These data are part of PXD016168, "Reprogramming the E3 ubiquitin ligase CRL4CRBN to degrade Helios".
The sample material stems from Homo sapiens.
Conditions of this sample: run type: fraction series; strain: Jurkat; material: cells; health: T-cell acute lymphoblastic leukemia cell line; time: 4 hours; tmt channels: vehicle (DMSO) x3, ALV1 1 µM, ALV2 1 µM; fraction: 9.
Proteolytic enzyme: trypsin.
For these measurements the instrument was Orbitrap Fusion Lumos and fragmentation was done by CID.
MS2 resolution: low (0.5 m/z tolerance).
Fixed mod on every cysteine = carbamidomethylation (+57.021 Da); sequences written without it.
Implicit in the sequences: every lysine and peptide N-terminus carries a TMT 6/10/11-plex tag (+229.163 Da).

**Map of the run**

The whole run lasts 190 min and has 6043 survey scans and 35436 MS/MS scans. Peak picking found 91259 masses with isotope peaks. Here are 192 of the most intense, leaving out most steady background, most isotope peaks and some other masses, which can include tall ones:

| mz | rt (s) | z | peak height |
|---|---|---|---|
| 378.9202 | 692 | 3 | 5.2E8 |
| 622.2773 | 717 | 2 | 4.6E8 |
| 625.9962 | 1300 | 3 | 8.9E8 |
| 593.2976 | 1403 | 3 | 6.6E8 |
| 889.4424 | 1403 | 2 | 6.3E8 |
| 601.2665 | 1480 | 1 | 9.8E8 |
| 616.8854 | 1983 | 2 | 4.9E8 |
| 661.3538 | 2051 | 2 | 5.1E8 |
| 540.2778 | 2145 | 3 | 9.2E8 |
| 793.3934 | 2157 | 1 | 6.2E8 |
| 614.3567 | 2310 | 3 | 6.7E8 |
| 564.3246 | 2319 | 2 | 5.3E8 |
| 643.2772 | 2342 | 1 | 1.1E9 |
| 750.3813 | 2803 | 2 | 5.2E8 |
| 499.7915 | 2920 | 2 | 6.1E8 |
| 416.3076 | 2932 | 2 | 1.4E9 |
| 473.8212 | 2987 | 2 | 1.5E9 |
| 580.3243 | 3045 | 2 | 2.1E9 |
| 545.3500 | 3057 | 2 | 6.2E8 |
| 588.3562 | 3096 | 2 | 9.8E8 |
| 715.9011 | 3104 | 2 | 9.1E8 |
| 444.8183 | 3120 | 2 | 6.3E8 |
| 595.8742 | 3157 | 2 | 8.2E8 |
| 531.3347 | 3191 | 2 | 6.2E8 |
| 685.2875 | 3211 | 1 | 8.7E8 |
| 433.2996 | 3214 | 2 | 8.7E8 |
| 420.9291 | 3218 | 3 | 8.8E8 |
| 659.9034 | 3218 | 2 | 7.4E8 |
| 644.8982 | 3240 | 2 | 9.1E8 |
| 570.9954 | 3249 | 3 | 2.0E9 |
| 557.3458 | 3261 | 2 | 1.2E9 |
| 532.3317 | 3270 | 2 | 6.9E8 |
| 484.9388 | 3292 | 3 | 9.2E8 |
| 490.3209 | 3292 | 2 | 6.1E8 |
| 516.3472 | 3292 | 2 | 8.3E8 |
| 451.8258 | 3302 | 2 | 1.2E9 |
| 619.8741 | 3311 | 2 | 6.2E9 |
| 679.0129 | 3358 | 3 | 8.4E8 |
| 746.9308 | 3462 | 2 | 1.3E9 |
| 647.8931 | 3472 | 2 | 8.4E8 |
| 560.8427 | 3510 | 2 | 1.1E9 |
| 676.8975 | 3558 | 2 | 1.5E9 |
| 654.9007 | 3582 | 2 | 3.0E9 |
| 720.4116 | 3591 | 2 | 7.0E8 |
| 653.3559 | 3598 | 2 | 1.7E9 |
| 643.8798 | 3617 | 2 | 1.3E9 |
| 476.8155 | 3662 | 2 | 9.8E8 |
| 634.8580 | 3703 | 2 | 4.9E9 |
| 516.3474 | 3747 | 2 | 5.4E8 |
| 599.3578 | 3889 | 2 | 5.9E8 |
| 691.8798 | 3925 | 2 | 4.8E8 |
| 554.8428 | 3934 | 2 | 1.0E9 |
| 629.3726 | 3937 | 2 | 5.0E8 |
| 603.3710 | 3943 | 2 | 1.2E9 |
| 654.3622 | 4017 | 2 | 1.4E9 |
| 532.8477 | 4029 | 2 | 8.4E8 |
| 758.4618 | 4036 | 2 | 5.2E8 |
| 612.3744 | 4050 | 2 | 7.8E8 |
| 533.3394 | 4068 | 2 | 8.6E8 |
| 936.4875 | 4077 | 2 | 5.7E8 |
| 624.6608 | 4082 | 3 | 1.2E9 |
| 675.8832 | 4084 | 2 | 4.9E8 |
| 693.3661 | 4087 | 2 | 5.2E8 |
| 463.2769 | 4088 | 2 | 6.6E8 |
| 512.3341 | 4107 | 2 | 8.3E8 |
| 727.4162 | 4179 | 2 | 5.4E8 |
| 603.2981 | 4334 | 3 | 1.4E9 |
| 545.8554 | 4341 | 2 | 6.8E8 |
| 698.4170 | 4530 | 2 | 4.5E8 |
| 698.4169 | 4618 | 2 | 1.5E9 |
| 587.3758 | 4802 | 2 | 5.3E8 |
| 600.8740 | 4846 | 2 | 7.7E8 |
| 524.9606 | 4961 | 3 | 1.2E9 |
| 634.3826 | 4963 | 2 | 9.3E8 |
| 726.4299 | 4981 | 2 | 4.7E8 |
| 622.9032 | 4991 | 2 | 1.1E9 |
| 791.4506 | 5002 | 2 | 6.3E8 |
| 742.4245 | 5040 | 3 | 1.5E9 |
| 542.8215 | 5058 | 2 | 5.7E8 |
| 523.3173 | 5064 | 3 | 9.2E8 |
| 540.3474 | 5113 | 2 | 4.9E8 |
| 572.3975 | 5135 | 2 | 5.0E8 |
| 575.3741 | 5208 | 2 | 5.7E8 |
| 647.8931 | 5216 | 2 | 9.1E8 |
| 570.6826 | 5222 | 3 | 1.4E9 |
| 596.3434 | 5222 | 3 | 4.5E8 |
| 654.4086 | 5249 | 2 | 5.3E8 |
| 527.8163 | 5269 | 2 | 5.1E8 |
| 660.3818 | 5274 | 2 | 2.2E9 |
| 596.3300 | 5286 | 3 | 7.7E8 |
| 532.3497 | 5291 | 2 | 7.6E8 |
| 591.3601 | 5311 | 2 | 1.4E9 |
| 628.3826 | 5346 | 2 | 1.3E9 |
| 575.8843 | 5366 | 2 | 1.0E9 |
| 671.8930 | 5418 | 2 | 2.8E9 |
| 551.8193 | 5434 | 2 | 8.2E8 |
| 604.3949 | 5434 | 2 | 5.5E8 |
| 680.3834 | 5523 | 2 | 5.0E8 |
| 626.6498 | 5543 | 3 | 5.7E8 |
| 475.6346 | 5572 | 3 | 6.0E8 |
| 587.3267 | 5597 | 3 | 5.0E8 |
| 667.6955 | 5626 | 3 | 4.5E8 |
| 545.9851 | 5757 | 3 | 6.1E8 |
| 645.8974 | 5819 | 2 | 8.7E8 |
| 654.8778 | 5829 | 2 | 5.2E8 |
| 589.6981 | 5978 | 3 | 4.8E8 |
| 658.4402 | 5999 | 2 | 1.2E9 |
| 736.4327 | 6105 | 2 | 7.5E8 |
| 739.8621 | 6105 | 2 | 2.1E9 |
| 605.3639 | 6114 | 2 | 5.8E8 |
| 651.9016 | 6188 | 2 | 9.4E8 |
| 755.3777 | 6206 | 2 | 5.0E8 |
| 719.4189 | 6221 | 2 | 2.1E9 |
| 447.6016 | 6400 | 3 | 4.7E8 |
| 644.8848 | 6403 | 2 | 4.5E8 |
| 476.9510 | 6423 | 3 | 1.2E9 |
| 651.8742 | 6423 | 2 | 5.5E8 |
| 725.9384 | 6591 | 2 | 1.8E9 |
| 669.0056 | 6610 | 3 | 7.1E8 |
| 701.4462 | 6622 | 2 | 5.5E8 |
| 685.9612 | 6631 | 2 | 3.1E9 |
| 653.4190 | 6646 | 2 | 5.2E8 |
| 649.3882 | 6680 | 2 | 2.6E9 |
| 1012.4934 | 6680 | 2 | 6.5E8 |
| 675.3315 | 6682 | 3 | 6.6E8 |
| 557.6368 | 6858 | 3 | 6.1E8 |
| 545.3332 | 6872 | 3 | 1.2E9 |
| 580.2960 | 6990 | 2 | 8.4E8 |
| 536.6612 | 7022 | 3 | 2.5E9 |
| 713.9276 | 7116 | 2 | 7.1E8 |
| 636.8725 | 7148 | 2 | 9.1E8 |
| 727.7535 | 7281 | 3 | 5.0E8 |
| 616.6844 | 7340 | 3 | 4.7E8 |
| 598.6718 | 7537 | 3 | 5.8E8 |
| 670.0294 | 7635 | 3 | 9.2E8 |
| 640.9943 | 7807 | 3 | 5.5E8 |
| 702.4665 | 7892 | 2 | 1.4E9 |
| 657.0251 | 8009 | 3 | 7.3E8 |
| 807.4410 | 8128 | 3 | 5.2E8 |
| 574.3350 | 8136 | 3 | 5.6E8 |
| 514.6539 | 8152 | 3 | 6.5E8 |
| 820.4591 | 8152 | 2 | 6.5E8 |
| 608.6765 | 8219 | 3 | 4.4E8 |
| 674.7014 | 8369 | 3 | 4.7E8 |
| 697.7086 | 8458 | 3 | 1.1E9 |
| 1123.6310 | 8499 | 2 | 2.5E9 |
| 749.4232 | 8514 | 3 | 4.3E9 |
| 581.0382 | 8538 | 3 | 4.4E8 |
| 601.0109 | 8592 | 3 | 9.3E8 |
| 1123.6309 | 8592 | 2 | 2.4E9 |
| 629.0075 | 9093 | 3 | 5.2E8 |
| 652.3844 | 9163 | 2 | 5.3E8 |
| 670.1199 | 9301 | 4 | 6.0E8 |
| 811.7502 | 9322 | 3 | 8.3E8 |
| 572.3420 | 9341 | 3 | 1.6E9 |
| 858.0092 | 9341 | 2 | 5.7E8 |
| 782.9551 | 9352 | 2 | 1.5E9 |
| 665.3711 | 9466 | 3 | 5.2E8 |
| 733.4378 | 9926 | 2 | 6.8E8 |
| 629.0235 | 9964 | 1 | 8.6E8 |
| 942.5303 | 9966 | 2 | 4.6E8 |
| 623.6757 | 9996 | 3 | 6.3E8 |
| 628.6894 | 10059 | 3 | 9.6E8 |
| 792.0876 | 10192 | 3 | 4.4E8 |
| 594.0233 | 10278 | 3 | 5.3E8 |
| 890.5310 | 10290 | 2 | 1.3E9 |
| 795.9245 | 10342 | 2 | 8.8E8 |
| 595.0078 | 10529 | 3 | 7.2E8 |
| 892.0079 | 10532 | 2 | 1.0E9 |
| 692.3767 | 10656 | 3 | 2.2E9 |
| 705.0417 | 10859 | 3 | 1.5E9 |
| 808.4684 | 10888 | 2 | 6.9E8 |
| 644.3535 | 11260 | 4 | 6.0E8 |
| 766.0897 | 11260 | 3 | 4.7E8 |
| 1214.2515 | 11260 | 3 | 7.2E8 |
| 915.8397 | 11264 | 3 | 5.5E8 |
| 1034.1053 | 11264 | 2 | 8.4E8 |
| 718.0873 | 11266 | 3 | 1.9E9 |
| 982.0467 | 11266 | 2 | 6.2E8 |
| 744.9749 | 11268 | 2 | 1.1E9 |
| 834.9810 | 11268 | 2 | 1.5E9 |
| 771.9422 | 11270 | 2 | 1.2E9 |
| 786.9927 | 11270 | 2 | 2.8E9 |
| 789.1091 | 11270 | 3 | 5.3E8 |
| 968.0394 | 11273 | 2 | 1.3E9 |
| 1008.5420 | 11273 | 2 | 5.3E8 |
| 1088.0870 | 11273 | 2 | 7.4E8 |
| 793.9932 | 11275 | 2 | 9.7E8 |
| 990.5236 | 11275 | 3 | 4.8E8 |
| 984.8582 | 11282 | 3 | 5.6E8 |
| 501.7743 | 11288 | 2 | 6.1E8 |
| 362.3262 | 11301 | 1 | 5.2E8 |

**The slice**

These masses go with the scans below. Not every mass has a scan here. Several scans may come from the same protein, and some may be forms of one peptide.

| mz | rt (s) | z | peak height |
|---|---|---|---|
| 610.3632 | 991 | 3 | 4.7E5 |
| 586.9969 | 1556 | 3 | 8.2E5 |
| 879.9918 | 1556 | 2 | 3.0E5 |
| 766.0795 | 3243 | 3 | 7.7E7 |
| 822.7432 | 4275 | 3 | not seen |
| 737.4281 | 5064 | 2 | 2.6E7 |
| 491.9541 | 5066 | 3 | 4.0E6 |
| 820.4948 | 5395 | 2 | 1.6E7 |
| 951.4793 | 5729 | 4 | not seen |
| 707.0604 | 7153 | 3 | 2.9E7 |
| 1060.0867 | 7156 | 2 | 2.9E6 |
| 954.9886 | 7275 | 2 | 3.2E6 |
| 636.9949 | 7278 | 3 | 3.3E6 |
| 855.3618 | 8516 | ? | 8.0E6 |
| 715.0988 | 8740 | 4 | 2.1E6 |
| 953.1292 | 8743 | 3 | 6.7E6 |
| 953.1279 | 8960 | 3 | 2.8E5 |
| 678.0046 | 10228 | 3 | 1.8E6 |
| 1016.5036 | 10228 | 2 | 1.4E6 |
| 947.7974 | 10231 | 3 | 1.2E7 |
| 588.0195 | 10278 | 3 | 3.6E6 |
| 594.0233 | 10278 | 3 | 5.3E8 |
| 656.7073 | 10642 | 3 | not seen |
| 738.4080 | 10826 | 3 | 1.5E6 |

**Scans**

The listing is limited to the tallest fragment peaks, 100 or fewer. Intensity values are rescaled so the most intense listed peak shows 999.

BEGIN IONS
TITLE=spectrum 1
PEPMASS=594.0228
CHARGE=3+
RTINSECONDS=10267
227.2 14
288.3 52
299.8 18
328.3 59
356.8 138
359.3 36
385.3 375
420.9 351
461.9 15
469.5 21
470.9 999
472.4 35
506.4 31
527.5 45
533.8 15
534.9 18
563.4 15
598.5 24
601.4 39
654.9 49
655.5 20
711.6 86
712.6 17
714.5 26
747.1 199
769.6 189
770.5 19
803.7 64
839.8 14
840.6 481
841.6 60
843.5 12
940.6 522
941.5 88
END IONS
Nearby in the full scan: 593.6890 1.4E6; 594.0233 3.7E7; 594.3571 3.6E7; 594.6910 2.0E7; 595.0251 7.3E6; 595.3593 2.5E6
Peak identities: 288.3 -> y2; 359.3 -> y3; 472.4 -> y4; 601.4 -> y5; 714.5 -> y6; 843.5 -> y7; 940.6 -> y8; 470.9 -> y8^2; 506.4 -> y9^2; 527.5 -> b3; 598.5 -> b4; 655.5 -> b5; 328.3 -> b5^2; 356.8 -> b6^2; 769.6 -> b7; 385.3 -> b7^2; 840.6 -> b8; 420.9 -> b8^2; 469.5 -> b9^2; 654.9 -> b12^2; 711.6 -> b13^2; 747.1 -> b14^2; 803.7 -> b15^2; 770.5 -> b7 isotope; 841.6 -> b8 isotope; 941.5 -> y8 isotope
Matches:
  ALIAGGGAPEIELALR | 99%
From: T-complex protein 1 subunit delta (CCT4, P50991)

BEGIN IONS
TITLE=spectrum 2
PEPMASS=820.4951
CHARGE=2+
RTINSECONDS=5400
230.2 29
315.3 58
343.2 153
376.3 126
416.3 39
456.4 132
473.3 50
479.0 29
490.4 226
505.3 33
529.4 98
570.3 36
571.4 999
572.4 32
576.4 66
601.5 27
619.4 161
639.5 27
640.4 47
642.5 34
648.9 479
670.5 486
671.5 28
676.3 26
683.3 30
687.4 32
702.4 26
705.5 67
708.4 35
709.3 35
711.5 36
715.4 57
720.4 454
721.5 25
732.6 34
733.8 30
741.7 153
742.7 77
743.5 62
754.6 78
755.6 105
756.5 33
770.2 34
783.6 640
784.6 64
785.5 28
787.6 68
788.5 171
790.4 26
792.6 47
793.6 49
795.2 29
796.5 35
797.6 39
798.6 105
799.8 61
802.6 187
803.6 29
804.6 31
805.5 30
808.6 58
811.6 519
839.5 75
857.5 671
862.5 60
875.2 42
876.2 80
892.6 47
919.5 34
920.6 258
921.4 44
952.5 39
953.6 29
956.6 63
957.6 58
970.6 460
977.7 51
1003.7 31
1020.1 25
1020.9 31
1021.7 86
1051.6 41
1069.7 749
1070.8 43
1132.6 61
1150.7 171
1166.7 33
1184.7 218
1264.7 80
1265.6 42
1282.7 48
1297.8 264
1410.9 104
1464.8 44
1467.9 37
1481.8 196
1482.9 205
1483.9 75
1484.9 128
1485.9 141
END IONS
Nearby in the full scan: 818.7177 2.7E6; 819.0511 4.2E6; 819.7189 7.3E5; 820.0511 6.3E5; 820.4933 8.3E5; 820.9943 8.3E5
Peak identities: 376.3 -> y1; 490.4 -> y2; 619.4 -> y3; 720.4 -> y4; 857.5 -> y5; 970.6 -> y6; 1069.7 -> y7; 1184.7 -> y8; 1297.8 -> y9; 343.2 -> b1; 456.4 -> b2; 571.4 -> b3; 670.5 -> b4; 783.6 -> b5; 920.6 -> b6; 1021.7 -> b7; 1150.7 -> b8; 1264.7 -> b9; 473.3 -> y2-NH3; 702.4 -> y4-H2O; 839.5 -> y5-H2O; 952.5 -> y6-H2O; 1051.6 -> y7-H2O; 1166.7 -> y8-H2O; 1003.7 -> b7-H2O; 1132.6 -> b8-H2O; 315.3 -> a1; 642.5 -> a4; 755.6 -> a5; 892.6 -> a6; 811.6 -> precursor-H2O^2; 572.4 -> b3 isotope; 671.5 -> b4 isotope; 721.5 -> y4 isotope; 784.6 -> b5 isotope; 921.4 -> b6 isotope; 1070.8 -> y7 isotope; 1265.6 -> b9 isotope
Matches:
  LLDVIHTENK | 99%
From: Cyclin-dependent kinase 2 (CDK2, P24941)

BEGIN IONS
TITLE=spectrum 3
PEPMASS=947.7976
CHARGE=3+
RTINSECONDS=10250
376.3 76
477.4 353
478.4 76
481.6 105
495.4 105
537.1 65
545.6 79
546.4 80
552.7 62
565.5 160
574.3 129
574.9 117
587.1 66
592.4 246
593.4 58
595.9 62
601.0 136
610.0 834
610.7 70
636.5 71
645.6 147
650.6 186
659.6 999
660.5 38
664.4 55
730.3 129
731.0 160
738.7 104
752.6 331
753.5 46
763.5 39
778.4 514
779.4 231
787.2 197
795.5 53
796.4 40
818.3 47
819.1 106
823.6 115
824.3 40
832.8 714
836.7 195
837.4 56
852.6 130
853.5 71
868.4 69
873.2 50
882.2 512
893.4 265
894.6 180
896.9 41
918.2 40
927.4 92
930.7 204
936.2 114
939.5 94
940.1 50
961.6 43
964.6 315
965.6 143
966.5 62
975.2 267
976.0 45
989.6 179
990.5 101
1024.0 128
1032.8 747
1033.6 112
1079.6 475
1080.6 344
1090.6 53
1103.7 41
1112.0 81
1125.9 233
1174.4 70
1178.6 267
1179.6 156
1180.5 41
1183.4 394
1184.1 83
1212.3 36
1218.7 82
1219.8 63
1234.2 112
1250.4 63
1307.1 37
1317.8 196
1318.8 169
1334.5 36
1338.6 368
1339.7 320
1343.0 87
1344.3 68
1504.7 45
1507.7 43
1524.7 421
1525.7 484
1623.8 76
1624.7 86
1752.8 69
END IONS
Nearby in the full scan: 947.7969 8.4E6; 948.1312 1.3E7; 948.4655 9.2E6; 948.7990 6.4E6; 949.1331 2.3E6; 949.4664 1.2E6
Peak identities: 376.3 -> y1; 477.4 -> y2; 592.4 -> y3; 778.4 -> y4; 893.4 -> y5; 964.6 -> y6; 1079.6 -> y7; 1178.6 -> y8; 1338.6 -> y9; 1524.7 -> y10; 1623.8 -> y11; 927.4 -> y14^2; 664.4 -> b4; 795.5 -> b5; 852.6 -> b6; 989.6 -> b7; 495.4 -> b7^2; 1090.6 -> b8; 1218.7 -> b10; 610.0 -> b10^2; 1317.8 -> b11; 659.6 -> b11^2; 752.6 -> b12^2; 832.8 -> b13^2; 882.2 -> b14^2; 939.5 -> b15^2; 975.2 -> b16^2; 1032.8 -> b17^2; 1125.9 -> b18^2; 1183.4 -> b19^2; 1507.7 -> y10-NH3; 601.0 -> b10-H2O^2; 823.6 -> b13-H2O^2; 930.7 -> b15-H2O^2; 961.6 -> a7; 574.3 -> b9^2 or y3-H2O; 478.4 -> y2 isotope; 593.4 -> y3 isotope; 779.4 -> y4 isotope; 853.5 -> b6 isotope; 894.6 -> y5 isotope; 965.6 -> y6 isotope; 990.5 -> b7 isotope; 1080.6 -> y7 isotope; 1179.6 -> y8 isotope; 1219.8 -> b10 isotope; 1318.8 -> b11 isotope; 1339.7 -> y9 isotope; 1525.7 -> y10 isotope; 1624.7 -> y11 isotope
Matches:
  LGTYMGHTGAVWCVDADWDTK | 99%
From: Eukaryotic translation initiation factor 3 subunit I (EIF3I, Q13347)

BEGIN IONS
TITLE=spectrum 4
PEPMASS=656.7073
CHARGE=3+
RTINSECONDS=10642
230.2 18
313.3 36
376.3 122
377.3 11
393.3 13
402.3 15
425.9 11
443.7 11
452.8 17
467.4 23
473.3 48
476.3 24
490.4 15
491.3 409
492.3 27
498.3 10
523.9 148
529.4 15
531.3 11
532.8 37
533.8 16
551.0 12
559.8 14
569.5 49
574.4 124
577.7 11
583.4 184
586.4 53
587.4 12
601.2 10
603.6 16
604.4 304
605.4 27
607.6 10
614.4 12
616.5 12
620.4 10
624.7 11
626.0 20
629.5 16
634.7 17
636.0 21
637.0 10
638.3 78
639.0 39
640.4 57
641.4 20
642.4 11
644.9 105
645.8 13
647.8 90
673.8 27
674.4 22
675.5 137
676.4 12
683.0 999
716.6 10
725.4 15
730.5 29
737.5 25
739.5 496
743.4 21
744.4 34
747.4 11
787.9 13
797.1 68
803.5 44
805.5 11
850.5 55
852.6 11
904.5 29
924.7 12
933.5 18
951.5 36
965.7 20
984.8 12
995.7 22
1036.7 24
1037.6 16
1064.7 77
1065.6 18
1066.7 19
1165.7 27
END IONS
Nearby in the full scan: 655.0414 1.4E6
Peak identities: 376.3 -> y1; 491.3 -> y2; 604.4 -> y3; 675.5 -> y4; 803.5 -> y5; 904.5 -> y6; 737.5 -> b5; 850.5 -> b6; 951.5 -> b7; 476.3 -> b7^2; 1064.7 -> b8; 532.8 -> b8^2; 1165.7 -> b9; 583.4 -> b9^2; 647.8 -> b10^2; 683.0 -> b11^2; 739.5 -> b12^2; 797.1 -> b13^2; 473.3 -> y2-H2O; 586.4 -> y3-H2O; 467.4 -> b7-H2O^2; 523.9 -> b8-H2O^2; 574.4 -> b9-H2O^2; 638.3 -> b10-H2O^2; 730.5 -> b12-H2O^2; 377.3 -> y1 isotope; 492.3 -> y2 isotope; 587.4 -> y3-H2O isotope; 605.4 -> y3 isotope; 676.4 -> y4 isotope; 1065.6 -> b8 isotope
Matches:
  STGN[Deamidated]FLTLTQAIDK | 95%
From: Leucine--tRNA ligase, cytoplasmic (LARS1, Q9P2J5)

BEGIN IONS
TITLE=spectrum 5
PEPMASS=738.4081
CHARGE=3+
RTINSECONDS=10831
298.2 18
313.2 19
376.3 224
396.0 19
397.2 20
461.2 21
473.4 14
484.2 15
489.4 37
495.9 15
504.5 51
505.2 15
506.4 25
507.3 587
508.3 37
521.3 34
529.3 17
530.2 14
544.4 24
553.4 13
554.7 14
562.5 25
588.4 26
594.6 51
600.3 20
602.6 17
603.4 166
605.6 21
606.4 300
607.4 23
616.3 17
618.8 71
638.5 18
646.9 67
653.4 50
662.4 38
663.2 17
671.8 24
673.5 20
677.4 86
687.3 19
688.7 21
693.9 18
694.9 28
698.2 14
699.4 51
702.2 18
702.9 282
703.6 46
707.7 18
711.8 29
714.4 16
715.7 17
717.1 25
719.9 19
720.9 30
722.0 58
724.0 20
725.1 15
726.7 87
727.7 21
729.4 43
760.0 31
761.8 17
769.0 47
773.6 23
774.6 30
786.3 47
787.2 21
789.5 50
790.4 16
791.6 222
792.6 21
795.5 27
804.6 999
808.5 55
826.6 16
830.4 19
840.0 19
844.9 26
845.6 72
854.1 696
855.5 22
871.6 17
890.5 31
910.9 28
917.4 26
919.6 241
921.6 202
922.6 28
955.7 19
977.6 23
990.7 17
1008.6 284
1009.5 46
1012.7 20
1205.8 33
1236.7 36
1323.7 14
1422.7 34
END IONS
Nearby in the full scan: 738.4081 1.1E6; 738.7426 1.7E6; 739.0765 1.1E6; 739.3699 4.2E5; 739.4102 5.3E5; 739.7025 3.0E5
Peak identities: 376.3 -> y1; 507.3 -> y2; 606.4 -> y3; 677.4 -> y4; 791.6 -> y5; 890.5 -> y6; 977.6 -> y7; 1205.8 -> y9; 603.4 -> y9^2; 646.9 -> y10^2; 521.3 -> b2; 808.5 -> b5; 921.6 -> b6; 1008.6 -> b7; 1236.7 -> b9; 1323.7 -> b10; 662.4 -> b10^2; 1422.7 -> b11; 769.0 -> b12^2; 804.6 -> b13^2; 854.1 -> b14^2; 588.4 -> y3-H2O; 544.4 -> b8-H2O^2; 653.4 -> b10-H2O^2; 702.9 -> b11-H2O^2; 844.9 -> b14-H2O^2; 919.6 -> b15^2 or y15-H2O^2; 508.3 -> y2 isotope; 607.4 -> y3 isotope; 792.6 -> y5 isotope; 922.6 -> b6 isotope; 1009.5 -> b7 isotope
Matches:
  QYSSLLSPMSVNAVMK | 98%
From: T-complex protein 1 subunit delta (CCT4, P50991)

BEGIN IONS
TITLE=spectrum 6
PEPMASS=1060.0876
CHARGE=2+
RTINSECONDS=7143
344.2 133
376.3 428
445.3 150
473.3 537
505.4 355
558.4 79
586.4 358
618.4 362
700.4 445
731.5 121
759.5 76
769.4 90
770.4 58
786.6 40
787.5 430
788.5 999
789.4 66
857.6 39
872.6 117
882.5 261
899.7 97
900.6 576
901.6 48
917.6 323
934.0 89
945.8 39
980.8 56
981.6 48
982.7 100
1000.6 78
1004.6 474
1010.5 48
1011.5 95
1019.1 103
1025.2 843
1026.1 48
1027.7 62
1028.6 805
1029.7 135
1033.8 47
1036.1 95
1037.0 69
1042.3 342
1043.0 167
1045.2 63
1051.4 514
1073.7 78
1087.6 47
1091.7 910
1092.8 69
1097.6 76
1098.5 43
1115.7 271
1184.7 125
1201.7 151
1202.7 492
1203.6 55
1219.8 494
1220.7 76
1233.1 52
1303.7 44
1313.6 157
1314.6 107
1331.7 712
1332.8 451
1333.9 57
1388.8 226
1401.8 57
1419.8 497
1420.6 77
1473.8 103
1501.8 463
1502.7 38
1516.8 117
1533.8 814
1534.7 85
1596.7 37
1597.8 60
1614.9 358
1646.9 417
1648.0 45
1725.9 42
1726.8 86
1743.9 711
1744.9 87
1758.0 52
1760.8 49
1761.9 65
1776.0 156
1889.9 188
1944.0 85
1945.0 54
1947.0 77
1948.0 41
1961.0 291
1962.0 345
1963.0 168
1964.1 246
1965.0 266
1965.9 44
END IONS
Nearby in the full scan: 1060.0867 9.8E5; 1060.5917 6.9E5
Peak identities: 376.3 -> y1; 505.4 -> y2; 618.4 -> y3; 731.5 -> y4; 788.5 -> y5; 917.6 -> y6; 1004.6 -> y7; 1091.7 -> y8; 1219.8 -> y9; 1332.8 -> y10; 1419.8 -> y11; 1533.8 -> y12; 1646.9 -> y13; 1776.0 -> y14; 344.2 -> b1; 473.3 -> b2; 586.4 -> b3; 700.4 -> b4; 787.5 -> b5; 900.6 -> b6; 1028.6 -> b7; 1115.7 -> b8; 1202.7 -> b9; 1331.7 -> b10; 1388.8 -> b11; 1501.8 -> b12; 1614.9 -> b13; 1743.9 -> b14; 1073.7 -> y8-H2O; 1201.7 -> y9-H2O; 1401.8 -> y11-H2O; 1516.8 -> y12-NH3; 1758.0 -> y14-H2O; 769.4 -> b5-H2O; 882.5 -> b6-H2O; 1010.5 -> b7-H2O; 1011.5 -> b7-NH3; 1097.6 -> b8-H2O; 1184.7 -> b9-H2O; 1313.6 -> b10-H2O; 1725.9 -> b14-H2O; 1726.8 -> b14-NH3; 445.3 -> a2; 558.4 -> a3; 759.5 -> a5; 872.6 -> a6; 1000.6 -> a7; 1087.6 -> a8; 1303.7 -> a10; 1473.8 -> a12; 1051.4 -> precursor-H2O^2; 789.4 -> y5 isotope; 901.6 -> b6 isotope; 1029.7 -> b7 isotope; 1092.8 -> y8 isotope; 1203.6 -> b9 isotope; 1220.7 -> y9 isotope; 1333.9 -> y10 isotope; 1502.7 -> b12 isotope; 1534.7 -> y12 isotope; 1648.0 -> y13 isotope; 1744.9 -> b14 isotope
Matches:
  NEINSLQSSEGLLEK | 99%
From: Mediator of RNA polymerase II transcription subunit 17 (MED17, Q9NVC6)

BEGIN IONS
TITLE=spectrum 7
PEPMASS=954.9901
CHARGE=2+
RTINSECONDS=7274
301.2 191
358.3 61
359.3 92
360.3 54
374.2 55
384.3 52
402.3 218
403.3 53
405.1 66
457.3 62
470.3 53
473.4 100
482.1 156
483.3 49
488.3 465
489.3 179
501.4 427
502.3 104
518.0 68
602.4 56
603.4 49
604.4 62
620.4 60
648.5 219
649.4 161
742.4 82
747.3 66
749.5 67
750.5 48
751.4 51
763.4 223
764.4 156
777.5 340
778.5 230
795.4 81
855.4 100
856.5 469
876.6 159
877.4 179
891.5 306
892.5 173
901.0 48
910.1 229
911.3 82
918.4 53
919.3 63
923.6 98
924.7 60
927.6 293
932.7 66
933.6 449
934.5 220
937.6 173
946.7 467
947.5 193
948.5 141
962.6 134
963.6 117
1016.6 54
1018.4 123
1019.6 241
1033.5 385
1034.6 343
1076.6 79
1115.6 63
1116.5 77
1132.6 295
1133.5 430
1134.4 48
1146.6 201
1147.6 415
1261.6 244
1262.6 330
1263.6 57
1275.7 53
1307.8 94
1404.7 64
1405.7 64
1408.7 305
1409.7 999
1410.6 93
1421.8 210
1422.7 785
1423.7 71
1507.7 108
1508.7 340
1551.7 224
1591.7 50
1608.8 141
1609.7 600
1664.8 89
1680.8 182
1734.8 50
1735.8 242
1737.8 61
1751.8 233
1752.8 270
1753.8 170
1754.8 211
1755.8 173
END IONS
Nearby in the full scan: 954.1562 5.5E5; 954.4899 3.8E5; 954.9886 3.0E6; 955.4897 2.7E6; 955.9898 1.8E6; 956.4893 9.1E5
Peak identities: 359.3 -> y3; 488.3 -> y4; 763.4 -> y6; 876.6 -> y7; 947.5 -> y8; 1132.6 -> y10; 1261.6 -> y11; 1408.7 -> y12; 1507.7 -> y13; 1608.8 -> y14; 301.2 -> b1; 402.3 -> b2; 501.4 -> b3; 648.5 -> b4; 777.5 -> b5; 891.5 -> b6; 962.6 -> b7; 1033.5 -> b8; 1146.6 -> b9; 1421.8 -> b11; 1734.8 -> b14; 470.3 -> y4-H2O; 1115.6 -> y10-NH3; 384.3 -> b2-H2O; 1016.6 -> b8-NH3; 1404.7 -> b11-NH3; 374.2 -> a2; 473.4 -> a3; 620.4 -> a4; 749.5 -> a5; 403.3 -> b2 isotope; 489.3 -> y4 isotope; 502.3 -> b3 isotope; 892.5 -> b6 isotope; 948.5 -> y8 isotope; 1405.7 -> b11-NH3 isotope
Matches:
  ATVFENAAICDEIAR | 99%
From: Transforming growth factor beta regulator 1 (TBRG1, Q3YBR2)

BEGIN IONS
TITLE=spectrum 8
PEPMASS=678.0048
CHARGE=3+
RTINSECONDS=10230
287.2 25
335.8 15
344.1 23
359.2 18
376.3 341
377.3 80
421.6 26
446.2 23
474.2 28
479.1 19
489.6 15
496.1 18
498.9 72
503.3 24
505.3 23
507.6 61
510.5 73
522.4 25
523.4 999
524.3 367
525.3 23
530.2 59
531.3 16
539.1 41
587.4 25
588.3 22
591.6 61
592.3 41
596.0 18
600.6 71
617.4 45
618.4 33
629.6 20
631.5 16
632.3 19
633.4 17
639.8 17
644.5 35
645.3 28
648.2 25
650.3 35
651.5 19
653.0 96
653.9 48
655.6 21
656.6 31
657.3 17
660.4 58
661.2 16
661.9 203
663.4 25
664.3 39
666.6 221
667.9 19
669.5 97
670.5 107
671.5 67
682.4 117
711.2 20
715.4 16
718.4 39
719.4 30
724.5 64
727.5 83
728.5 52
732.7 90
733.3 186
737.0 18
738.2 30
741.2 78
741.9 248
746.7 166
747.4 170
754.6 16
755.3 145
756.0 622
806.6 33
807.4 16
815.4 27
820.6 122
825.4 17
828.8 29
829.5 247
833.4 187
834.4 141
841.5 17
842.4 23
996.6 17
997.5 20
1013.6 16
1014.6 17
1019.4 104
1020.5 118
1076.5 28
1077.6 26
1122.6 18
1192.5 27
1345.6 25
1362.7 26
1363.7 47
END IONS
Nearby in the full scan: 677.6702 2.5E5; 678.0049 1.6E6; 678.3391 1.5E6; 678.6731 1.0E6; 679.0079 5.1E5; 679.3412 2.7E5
Peak identities: 376.3 -> y1; 523.4 -> y2; 670.5 -> y3; 727.5 -> y4; 1013.6 -> y7; 503.3 -> b2; 617.4 -> b3; 718.4 -> b4; 833.4 -> b5; 1019.4 -> b6; 1076.5 -> b7; 1362.7 -> b10; 755.3 -> b11^2; 815.4 -> b5-H2O; 1345.6 -> b10-NH3; 377.3 -> y1 isotope; 524.3 -> y2 isotope
Matches:
  SWNTDWGDNGFFK | 99%
From: Cathepsin B (CTSB, P07858)

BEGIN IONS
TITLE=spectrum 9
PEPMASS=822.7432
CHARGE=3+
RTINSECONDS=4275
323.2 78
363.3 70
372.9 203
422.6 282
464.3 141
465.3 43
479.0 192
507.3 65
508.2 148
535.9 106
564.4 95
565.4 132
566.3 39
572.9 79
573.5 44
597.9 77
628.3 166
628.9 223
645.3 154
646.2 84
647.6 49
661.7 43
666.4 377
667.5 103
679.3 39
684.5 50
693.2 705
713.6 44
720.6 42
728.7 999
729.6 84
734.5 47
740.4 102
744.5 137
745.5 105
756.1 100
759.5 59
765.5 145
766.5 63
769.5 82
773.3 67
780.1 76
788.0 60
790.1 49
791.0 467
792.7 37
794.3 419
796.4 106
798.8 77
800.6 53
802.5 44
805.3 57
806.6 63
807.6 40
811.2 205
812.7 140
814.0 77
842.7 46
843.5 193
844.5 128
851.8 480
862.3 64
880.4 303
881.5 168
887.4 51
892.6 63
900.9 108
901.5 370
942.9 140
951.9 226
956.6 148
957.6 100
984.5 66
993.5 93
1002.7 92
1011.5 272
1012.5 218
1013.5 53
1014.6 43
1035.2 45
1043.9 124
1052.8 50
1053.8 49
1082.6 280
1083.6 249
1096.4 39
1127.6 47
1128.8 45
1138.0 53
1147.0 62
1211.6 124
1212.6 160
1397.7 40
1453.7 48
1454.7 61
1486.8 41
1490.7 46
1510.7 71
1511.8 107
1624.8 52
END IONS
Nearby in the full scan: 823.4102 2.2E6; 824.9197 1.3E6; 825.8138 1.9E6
Peak identities: 363.3 -> y3; 464.3 -> y4; 565.4 -> y5; 666.4 -> y6; 765.5 -> y7; 880.4 -> y8; 1011.5 -> y9; 1082.6 -> y10; 1211.6 -> y11; 1453.7 -> y14; 1510.7 -> y15; 756.1 -> y15^2; 812.7 -> y16^2; 508.2 -> b2; 645.3 -> b3; 323.2 -> b3^2; 744.5 -> b4; 372.9 -> b4^2; 843.5 -> b5; 422.6 -> b5^2; 956.6 -> b6; 479.0 -> b6^2; 507.3 -> b7^2; 535.9 -> b8^2; 1127.6 -> b9; 564.4 -> b9^2; 628.3 -> b10^2; 693.2 -> b11^2; 728.7 -> b12^2; 794.3 -> b13^2; 851.8 -> b14^2; 900.9 -> b15^2; 951.9 -> b16^2; 465.3 -> y4 isotope; 566.3 -> y5 isotope; 646.2 -> b3 isotope; 667.5 -> y6 isotope; 766.5 -> y7 isotope; 844.5 -> b5 isotope; 881.5 -> y8 isotope; 957.6 -> b6 isotope; 1012.5 -> y9 isotope
Matches:
  YDHVVLGGGQEAMDVTTTSTR | 99%
From: Eukaryotic translation initiation factor 3 subunit I (EIF3I, Q13347)

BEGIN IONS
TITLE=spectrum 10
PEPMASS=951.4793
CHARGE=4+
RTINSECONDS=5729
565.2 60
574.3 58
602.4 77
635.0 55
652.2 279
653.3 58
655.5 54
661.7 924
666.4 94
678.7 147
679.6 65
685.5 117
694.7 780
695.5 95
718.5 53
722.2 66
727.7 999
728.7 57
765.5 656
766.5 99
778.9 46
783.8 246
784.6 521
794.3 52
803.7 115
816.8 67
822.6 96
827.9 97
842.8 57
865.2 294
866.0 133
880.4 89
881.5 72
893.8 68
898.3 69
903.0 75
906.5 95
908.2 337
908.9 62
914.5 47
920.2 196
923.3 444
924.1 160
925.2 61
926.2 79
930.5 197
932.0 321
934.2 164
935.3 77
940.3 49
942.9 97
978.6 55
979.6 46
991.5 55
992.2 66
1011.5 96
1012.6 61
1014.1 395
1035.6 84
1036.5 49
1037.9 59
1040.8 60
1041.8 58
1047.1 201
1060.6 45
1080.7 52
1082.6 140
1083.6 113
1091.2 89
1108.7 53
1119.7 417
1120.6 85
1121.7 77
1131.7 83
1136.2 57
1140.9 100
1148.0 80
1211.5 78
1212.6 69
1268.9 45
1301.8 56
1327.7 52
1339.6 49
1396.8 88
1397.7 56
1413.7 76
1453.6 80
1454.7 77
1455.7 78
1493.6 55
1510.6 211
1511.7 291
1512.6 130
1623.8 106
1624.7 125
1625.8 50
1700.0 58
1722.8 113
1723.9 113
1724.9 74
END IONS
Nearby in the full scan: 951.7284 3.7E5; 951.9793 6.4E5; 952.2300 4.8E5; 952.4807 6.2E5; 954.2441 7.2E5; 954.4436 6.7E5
Against scan 9, the neutral mass is about 1336.68 Da heavier. Shared peaks include scan 9's y6, y7, y8, y9, y10, y11, y14 and y15.
Peak identities: 666.4 -> y6; 765.5 -> y7; 880.4 -> y8; 1011.5 -> y9; 1082.6 -> y10; 1211.5 -> y11; 1339.6 -> y12; 1453.6 -> y14; 1510.6 -> y15; 1623.8 -> y16; 1722.8 -> y17; 1037.9 -> y20^2; 1268.9 -> b10; 678.7 -> b11^2; 923.3 -> b15^2; 694.7 -> b17^3; 908.2 -> b24^3; 685.5 -> a4; 727.7 -> b18^3 or y14^2; 1396.8 -> y13 or b25^2; 766.5 -> y7 isotope; 1012.6 -> y9 isotope; 1083.6 -> y10 isotope; 1212.6 -> y11 isotope; 1454.7 -> y14 isotope; 1624.7 -> y16 isotope; 1723.9 -> y17 isotope
Matches:
  TERPVNSAALSPNYDHVVLGGGQEAMDVTTTSTR | 99%
From: Eukaryotic translation initiation factor 3 subunit I (EIF3I, Q13347)

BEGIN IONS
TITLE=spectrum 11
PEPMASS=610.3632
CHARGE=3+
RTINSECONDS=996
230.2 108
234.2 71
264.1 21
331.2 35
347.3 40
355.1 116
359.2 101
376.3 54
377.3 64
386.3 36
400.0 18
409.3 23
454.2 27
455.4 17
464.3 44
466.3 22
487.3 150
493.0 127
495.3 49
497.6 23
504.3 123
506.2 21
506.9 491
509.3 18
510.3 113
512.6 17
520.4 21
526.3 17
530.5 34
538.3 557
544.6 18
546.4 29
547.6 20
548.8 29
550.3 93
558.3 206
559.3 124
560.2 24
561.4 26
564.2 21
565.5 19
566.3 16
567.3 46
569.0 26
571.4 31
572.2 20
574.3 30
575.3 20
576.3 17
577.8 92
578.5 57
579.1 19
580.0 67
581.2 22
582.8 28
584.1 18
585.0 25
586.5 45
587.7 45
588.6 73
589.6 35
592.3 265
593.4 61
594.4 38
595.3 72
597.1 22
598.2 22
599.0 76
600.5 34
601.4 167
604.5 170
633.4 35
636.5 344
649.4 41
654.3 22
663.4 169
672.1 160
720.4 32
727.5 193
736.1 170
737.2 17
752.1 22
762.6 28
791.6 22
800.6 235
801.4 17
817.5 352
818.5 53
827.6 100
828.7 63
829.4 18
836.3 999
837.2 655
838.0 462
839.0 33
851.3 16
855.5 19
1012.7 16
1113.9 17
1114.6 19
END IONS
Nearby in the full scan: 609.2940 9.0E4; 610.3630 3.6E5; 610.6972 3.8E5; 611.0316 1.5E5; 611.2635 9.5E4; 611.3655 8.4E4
Peak identities: 376.3 -> y1; 504.3 -> y2; 633.4 -> y3; 720.4 -> y4; 817.5 -> y5; 409.3 -> y5^2; 636.5 -> y7^2; 672.1 -> y8^2; 736.1 -> y9^2; 359.2 -> b1; 487.3 -> b2; 558.3 -> b3; 506.9 -> b5^2; 599.0 -> b7^2; 331.2 -> a1; 604.5 -> precursor-H2O^3; 818.5 -> y5 isotope
Matches:
  EQAPKPSEQK | 99%
From: Protein PRRC2B (PRRC2B, Q5JSZ5)

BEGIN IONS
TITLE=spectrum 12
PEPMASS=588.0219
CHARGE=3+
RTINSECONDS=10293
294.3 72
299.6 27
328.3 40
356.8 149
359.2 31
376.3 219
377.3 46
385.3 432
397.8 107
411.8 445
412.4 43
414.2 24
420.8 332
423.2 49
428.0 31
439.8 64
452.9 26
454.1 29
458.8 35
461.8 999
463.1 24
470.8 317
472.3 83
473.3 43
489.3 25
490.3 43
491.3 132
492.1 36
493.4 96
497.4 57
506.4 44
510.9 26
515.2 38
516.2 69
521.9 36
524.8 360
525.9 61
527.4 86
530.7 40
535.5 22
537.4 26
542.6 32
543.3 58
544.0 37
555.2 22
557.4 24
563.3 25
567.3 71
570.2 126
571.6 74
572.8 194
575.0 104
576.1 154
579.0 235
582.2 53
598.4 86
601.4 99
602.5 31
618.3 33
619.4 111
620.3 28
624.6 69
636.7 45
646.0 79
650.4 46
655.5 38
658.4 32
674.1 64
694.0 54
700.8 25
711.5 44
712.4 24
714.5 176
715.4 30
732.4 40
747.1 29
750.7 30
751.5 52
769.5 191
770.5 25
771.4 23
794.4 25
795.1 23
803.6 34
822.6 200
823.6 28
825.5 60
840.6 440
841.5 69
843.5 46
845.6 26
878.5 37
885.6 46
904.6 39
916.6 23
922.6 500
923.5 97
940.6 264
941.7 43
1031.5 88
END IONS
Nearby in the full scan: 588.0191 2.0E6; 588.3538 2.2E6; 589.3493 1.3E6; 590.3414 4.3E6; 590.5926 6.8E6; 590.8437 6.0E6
Peak identities: none
Matches: unidentified

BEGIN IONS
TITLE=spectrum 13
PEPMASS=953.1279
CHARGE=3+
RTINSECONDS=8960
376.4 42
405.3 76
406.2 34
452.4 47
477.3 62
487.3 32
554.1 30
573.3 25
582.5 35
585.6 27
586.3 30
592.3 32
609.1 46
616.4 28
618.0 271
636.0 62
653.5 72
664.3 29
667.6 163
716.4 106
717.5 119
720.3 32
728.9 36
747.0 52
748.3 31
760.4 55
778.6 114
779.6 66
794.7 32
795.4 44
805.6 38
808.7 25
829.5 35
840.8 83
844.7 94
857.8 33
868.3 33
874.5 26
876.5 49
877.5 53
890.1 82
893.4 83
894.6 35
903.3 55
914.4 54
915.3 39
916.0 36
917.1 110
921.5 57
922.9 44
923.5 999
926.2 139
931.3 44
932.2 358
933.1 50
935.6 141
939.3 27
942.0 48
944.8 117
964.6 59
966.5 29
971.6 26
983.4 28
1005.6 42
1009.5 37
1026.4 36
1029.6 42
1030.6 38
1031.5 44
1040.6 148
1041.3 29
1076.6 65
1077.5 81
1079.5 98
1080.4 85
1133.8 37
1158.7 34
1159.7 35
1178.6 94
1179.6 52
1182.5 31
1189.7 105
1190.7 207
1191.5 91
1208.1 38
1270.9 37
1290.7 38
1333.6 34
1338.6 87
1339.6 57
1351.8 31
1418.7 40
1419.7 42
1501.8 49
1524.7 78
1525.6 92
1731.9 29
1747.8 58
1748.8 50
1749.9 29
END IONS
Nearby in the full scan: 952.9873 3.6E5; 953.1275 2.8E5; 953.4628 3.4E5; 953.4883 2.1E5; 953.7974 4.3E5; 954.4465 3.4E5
Against scan 3, this peptide measures about 15.99 Da heavier. The peaks in common include that scan's y3, y4, y5, y6, y7, y8, y9 and y10. Moved by the same mass, divided by the ion's charge: that scan's b7 to 1005.6, b10^2 to 618.0, b11 to 1333.6, b11^2 to 667.6, b13^2 to 840.8.
Peak identities: 376.4 -> y1; 477.3 -> y2; 592.3 -> y3; 778.6 -> y4; 893.4 -> y5; 964.6 -> y6; 1079.5 -> y7; 1178.6 -> y8; 1338.6 -> y9; 1524.7 -> y10; 664.3 -> b4; 1005.6 -> b7; 618.0 -> b10^2; 1333.6 -> b11; 667.6 -> b11^2; 840.8 -> b13^2; 890.1 -> b14^2; 1040.6 -> b17^2; 779.6 -> y4 isotope; 894.6 -> y5 isotope; 1179.6 -> y8 isotope; 1339.6 -> y9 isotope; 1525.6 -> y10 isotope
Matches:
  LGTYM[Oxidation]GHTGAVWCVDADWDTK | 99%
From: Eukaryotic translation initiation factor 3 subunit I (EIF3I, Q13347)

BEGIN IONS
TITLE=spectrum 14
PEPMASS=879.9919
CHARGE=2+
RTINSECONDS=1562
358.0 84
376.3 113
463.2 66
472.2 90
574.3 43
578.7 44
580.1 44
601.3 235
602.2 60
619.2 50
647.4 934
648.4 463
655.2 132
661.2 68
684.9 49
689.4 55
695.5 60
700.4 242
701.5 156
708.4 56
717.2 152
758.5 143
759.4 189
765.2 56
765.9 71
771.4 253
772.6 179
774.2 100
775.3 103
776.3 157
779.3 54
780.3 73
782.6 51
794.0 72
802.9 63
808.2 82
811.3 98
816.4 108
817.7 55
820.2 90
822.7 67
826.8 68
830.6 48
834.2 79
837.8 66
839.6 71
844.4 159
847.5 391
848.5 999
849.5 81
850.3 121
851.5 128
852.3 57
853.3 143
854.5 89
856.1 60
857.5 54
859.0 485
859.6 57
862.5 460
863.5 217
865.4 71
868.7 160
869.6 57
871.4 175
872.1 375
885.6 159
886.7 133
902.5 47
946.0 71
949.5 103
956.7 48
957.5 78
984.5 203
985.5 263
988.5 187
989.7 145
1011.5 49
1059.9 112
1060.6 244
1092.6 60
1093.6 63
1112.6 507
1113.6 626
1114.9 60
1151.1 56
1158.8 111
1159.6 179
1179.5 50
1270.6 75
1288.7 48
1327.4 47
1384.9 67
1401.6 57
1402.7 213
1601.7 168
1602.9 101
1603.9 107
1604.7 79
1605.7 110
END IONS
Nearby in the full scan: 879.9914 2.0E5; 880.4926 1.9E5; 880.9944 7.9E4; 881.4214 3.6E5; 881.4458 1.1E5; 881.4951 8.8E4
Peak identities: 376.3 -> y1; 647.4 -> y4; 988.5 -> y7; 1158.8 -> y9; 472.2 -> b2; 601.3 -> b3; 700.4 -> b4; 771.4 -> b5; 885.6 -> b6; 984.5 -> b7; 1112.6 -> b8; 758.5 -> y5-NH3; 1270.6 -> y10-NH3; 602.2 -> b3 isotope; 648.4 -> y4 isotope
Matches:
  QNEVANVQPSSK | 99%
From: PAX-interacting protein 1 (PAXIP1, Q6ZW49)

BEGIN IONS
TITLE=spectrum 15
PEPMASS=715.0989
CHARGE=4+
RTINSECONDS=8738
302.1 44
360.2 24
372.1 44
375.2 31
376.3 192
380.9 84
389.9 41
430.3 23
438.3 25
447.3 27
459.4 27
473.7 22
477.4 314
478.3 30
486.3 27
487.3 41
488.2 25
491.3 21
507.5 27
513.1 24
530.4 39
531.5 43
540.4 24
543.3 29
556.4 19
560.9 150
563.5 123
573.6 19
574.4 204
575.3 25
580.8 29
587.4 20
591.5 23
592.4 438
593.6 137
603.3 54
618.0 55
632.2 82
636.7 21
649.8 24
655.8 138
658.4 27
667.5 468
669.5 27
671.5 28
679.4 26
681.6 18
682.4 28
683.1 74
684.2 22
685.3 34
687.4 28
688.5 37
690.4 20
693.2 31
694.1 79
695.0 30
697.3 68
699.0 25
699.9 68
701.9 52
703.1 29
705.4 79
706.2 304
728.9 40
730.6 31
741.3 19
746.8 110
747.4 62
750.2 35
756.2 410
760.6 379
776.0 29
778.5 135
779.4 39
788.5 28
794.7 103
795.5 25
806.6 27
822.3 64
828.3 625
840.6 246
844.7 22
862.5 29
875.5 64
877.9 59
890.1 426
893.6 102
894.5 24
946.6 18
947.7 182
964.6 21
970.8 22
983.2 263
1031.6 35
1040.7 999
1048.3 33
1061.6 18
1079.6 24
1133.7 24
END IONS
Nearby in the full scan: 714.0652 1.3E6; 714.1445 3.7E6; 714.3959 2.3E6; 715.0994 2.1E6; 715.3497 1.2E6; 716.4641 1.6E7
The same neutral mass as scan 13, at another charge, but 4 min earlier. The peaks in common include scan 13's b17^2, y1, y2, y3, y4, y5, y6 and y7.
Peak identities: 376.3 -> y1; 477.4 -> y2; 592.4 -> y3; 778.5 -> y4; 893.6 -> y5; 964.6 -> y6; 1079.6 -> y7; 667.5 -> b11^2; 760.6 -> b12^2; 840.6 -> b13^2; 890.1 -> b14^2; 947.7 -> b15^2; 983.2 -> b16^2; 1040.7 -> b17^2; 459.4 -> y2-H2O; 574.4 -> y3-H2O; 875.5 -> y5-H2O; 478.3 -> y2 isotope; 575.3 -> y3-H2O isotope; 593.6 -> y3 isotope; 779.4 -> y4 isotope; 894.5 -> y5 isotope
Matches:
  LGTYM[Oxidation]GHTGAVWCVDADWDTK | 99%
From: Eukaryotic translation initiation factor 3 subunit I (EIF3I, Q13347)

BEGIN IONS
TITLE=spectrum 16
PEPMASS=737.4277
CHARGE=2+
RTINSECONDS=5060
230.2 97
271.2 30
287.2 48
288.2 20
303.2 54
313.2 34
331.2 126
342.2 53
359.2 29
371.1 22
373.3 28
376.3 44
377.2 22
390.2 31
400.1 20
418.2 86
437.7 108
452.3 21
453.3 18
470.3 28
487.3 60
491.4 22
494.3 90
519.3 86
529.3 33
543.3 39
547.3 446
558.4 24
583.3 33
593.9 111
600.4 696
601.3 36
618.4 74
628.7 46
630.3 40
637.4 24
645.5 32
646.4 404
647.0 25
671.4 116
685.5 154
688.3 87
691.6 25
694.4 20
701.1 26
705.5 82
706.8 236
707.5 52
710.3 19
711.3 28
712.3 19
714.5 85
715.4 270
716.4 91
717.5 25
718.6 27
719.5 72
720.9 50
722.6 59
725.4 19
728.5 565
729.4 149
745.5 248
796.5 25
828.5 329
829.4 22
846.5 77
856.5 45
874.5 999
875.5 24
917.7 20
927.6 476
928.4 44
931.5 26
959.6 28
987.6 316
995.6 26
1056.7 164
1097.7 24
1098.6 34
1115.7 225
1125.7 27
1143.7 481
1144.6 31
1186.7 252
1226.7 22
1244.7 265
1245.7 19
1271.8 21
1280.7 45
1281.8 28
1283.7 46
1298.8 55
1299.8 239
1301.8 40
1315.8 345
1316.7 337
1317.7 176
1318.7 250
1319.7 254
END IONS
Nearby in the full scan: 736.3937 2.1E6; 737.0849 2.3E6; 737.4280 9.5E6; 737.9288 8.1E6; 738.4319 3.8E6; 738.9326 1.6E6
Peak identities: 288.2 -> y2; 359.2 -> y3; 487.3 -> y4; 600.4 -> y5; 729.4 -> y6; 828.5 -> y7; 927.6 -> y8; 1056.7 -> y9; 1143.7 -> y10; 331.2 -> b1; 418.2 -> b2; 547.3 -> b3; 646.4 -> b4; 745.5 -> b5; 874.5 -> b6; 987.6 -> b7; 1115.7 -> b8; 1186.7 -> b9; 1299.8 -> b10; 271.2 -> y2-NH3; 342.2 -> y3-NH3; 470.3 -> y4-NH3; 583.3 -> y5-NH3; 1125.7 -> y10-H2O; 529.3 -> b3-H2O; 856.5 -> b6-H2O; 1097.7 -> b8-H2O; 1098.6 -> b8-NH3; 303.2 -> a1; 390.2 -> a2; 519.3 -> a3; 618.4 -> a4; 846.5 -> a6; 1271.8 -> a10; 728.5 -> precursor-H2O^2; 601.3 -> y5 isotope; 829.4 -> y7 isotope; 875.5 -> b6 isotope; 928.4 -> y8 isotope; 1144.6 -> y10 isotope
Matches:
  TSEVVEIQALR | 99%
From: HSPB1-associated protein 1 (HSPBAP1, Q96EW2)

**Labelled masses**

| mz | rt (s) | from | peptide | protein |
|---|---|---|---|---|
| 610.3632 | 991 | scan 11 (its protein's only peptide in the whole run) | EQAPKPSEQK | PRRC2B (rests on one peptide) |
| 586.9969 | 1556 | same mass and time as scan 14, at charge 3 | QNEVANVQPSSK | PAXIP1 |
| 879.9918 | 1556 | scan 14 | QNEVANVQPSSK | PAXIP1 |
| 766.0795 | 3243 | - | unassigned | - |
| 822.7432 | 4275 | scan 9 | YDHVVLGGGQEAMDVTTTSTR | EIF3I |
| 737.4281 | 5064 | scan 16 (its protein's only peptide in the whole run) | TSEVVEIQALR | HSPBAP1 (rests on one peptide) |
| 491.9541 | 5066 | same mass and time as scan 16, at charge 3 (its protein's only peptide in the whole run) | TSEVVEIQALR | HSPBAP1 (rests on one peptide) |
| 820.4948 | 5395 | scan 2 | LLDVIHTENK | CDK2 |
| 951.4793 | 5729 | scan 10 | TERPVNSAALSPNYDHVVLGGGQEAMDVTTTSTR | EIF3I |
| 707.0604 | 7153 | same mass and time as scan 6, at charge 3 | NEINSLQSSEGLLEK | MED17 |
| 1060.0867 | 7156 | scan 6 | NEINSLQSSEGLLEK | MED17 |
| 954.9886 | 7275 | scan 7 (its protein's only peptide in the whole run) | ATVFENAAICDEIAR | TBRG1 (rests on one peptide) |
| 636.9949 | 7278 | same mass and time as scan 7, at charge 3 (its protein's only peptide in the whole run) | ATVFENAAICDEIAR | TBRG1 (rests on one peptide) |
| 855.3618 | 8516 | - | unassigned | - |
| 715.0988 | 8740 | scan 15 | LGTYM[Oxidation]GHTGAVWCVDADWDTK | EIF3I |
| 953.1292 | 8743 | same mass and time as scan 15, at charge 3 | LGTYM[Oxidation]GHTGAVWCVDADWDTK | EIF3I |
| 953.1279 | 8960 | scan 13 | LGTYM[Oxidation]GHTGAVWCVDADWDTK | EIF3I |
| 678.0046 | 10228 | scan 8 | SWNTDWGDNGFFK | CTSB |
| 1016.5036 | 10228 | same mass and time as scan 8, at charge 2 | SWNTDWGDNGFFK | CTSB |
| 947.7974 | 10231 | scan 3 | LGTYMGHTGAVWCVDADWDTK | EIF3I |
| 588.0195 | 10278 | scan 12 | unassigned | - |
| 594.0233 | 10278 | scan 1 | ALIAGGGAPEIELALR | CCT4 |
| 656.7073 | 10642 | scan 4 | STGN[Deamidated]FLTLTQAIDK | LARS1 |
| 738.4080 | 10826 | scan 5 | QYSSLLSPMSVNAVMK | CCT4 |

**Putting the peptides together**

- Scans 1 and 5: 2 peptides of T-complex protein 1 subunit delta (CCT4, P50991). These scans cover residues 178-193 and 420-435 of its 539 residues.
- Scans 3, 9, 10, 13 and 15: 3 peptides of Eukaryotic translation initiation factor 3 subunit I (EIF3I, Q13347). These scans cover residues 45-65 and 228-261 of its 325 residues.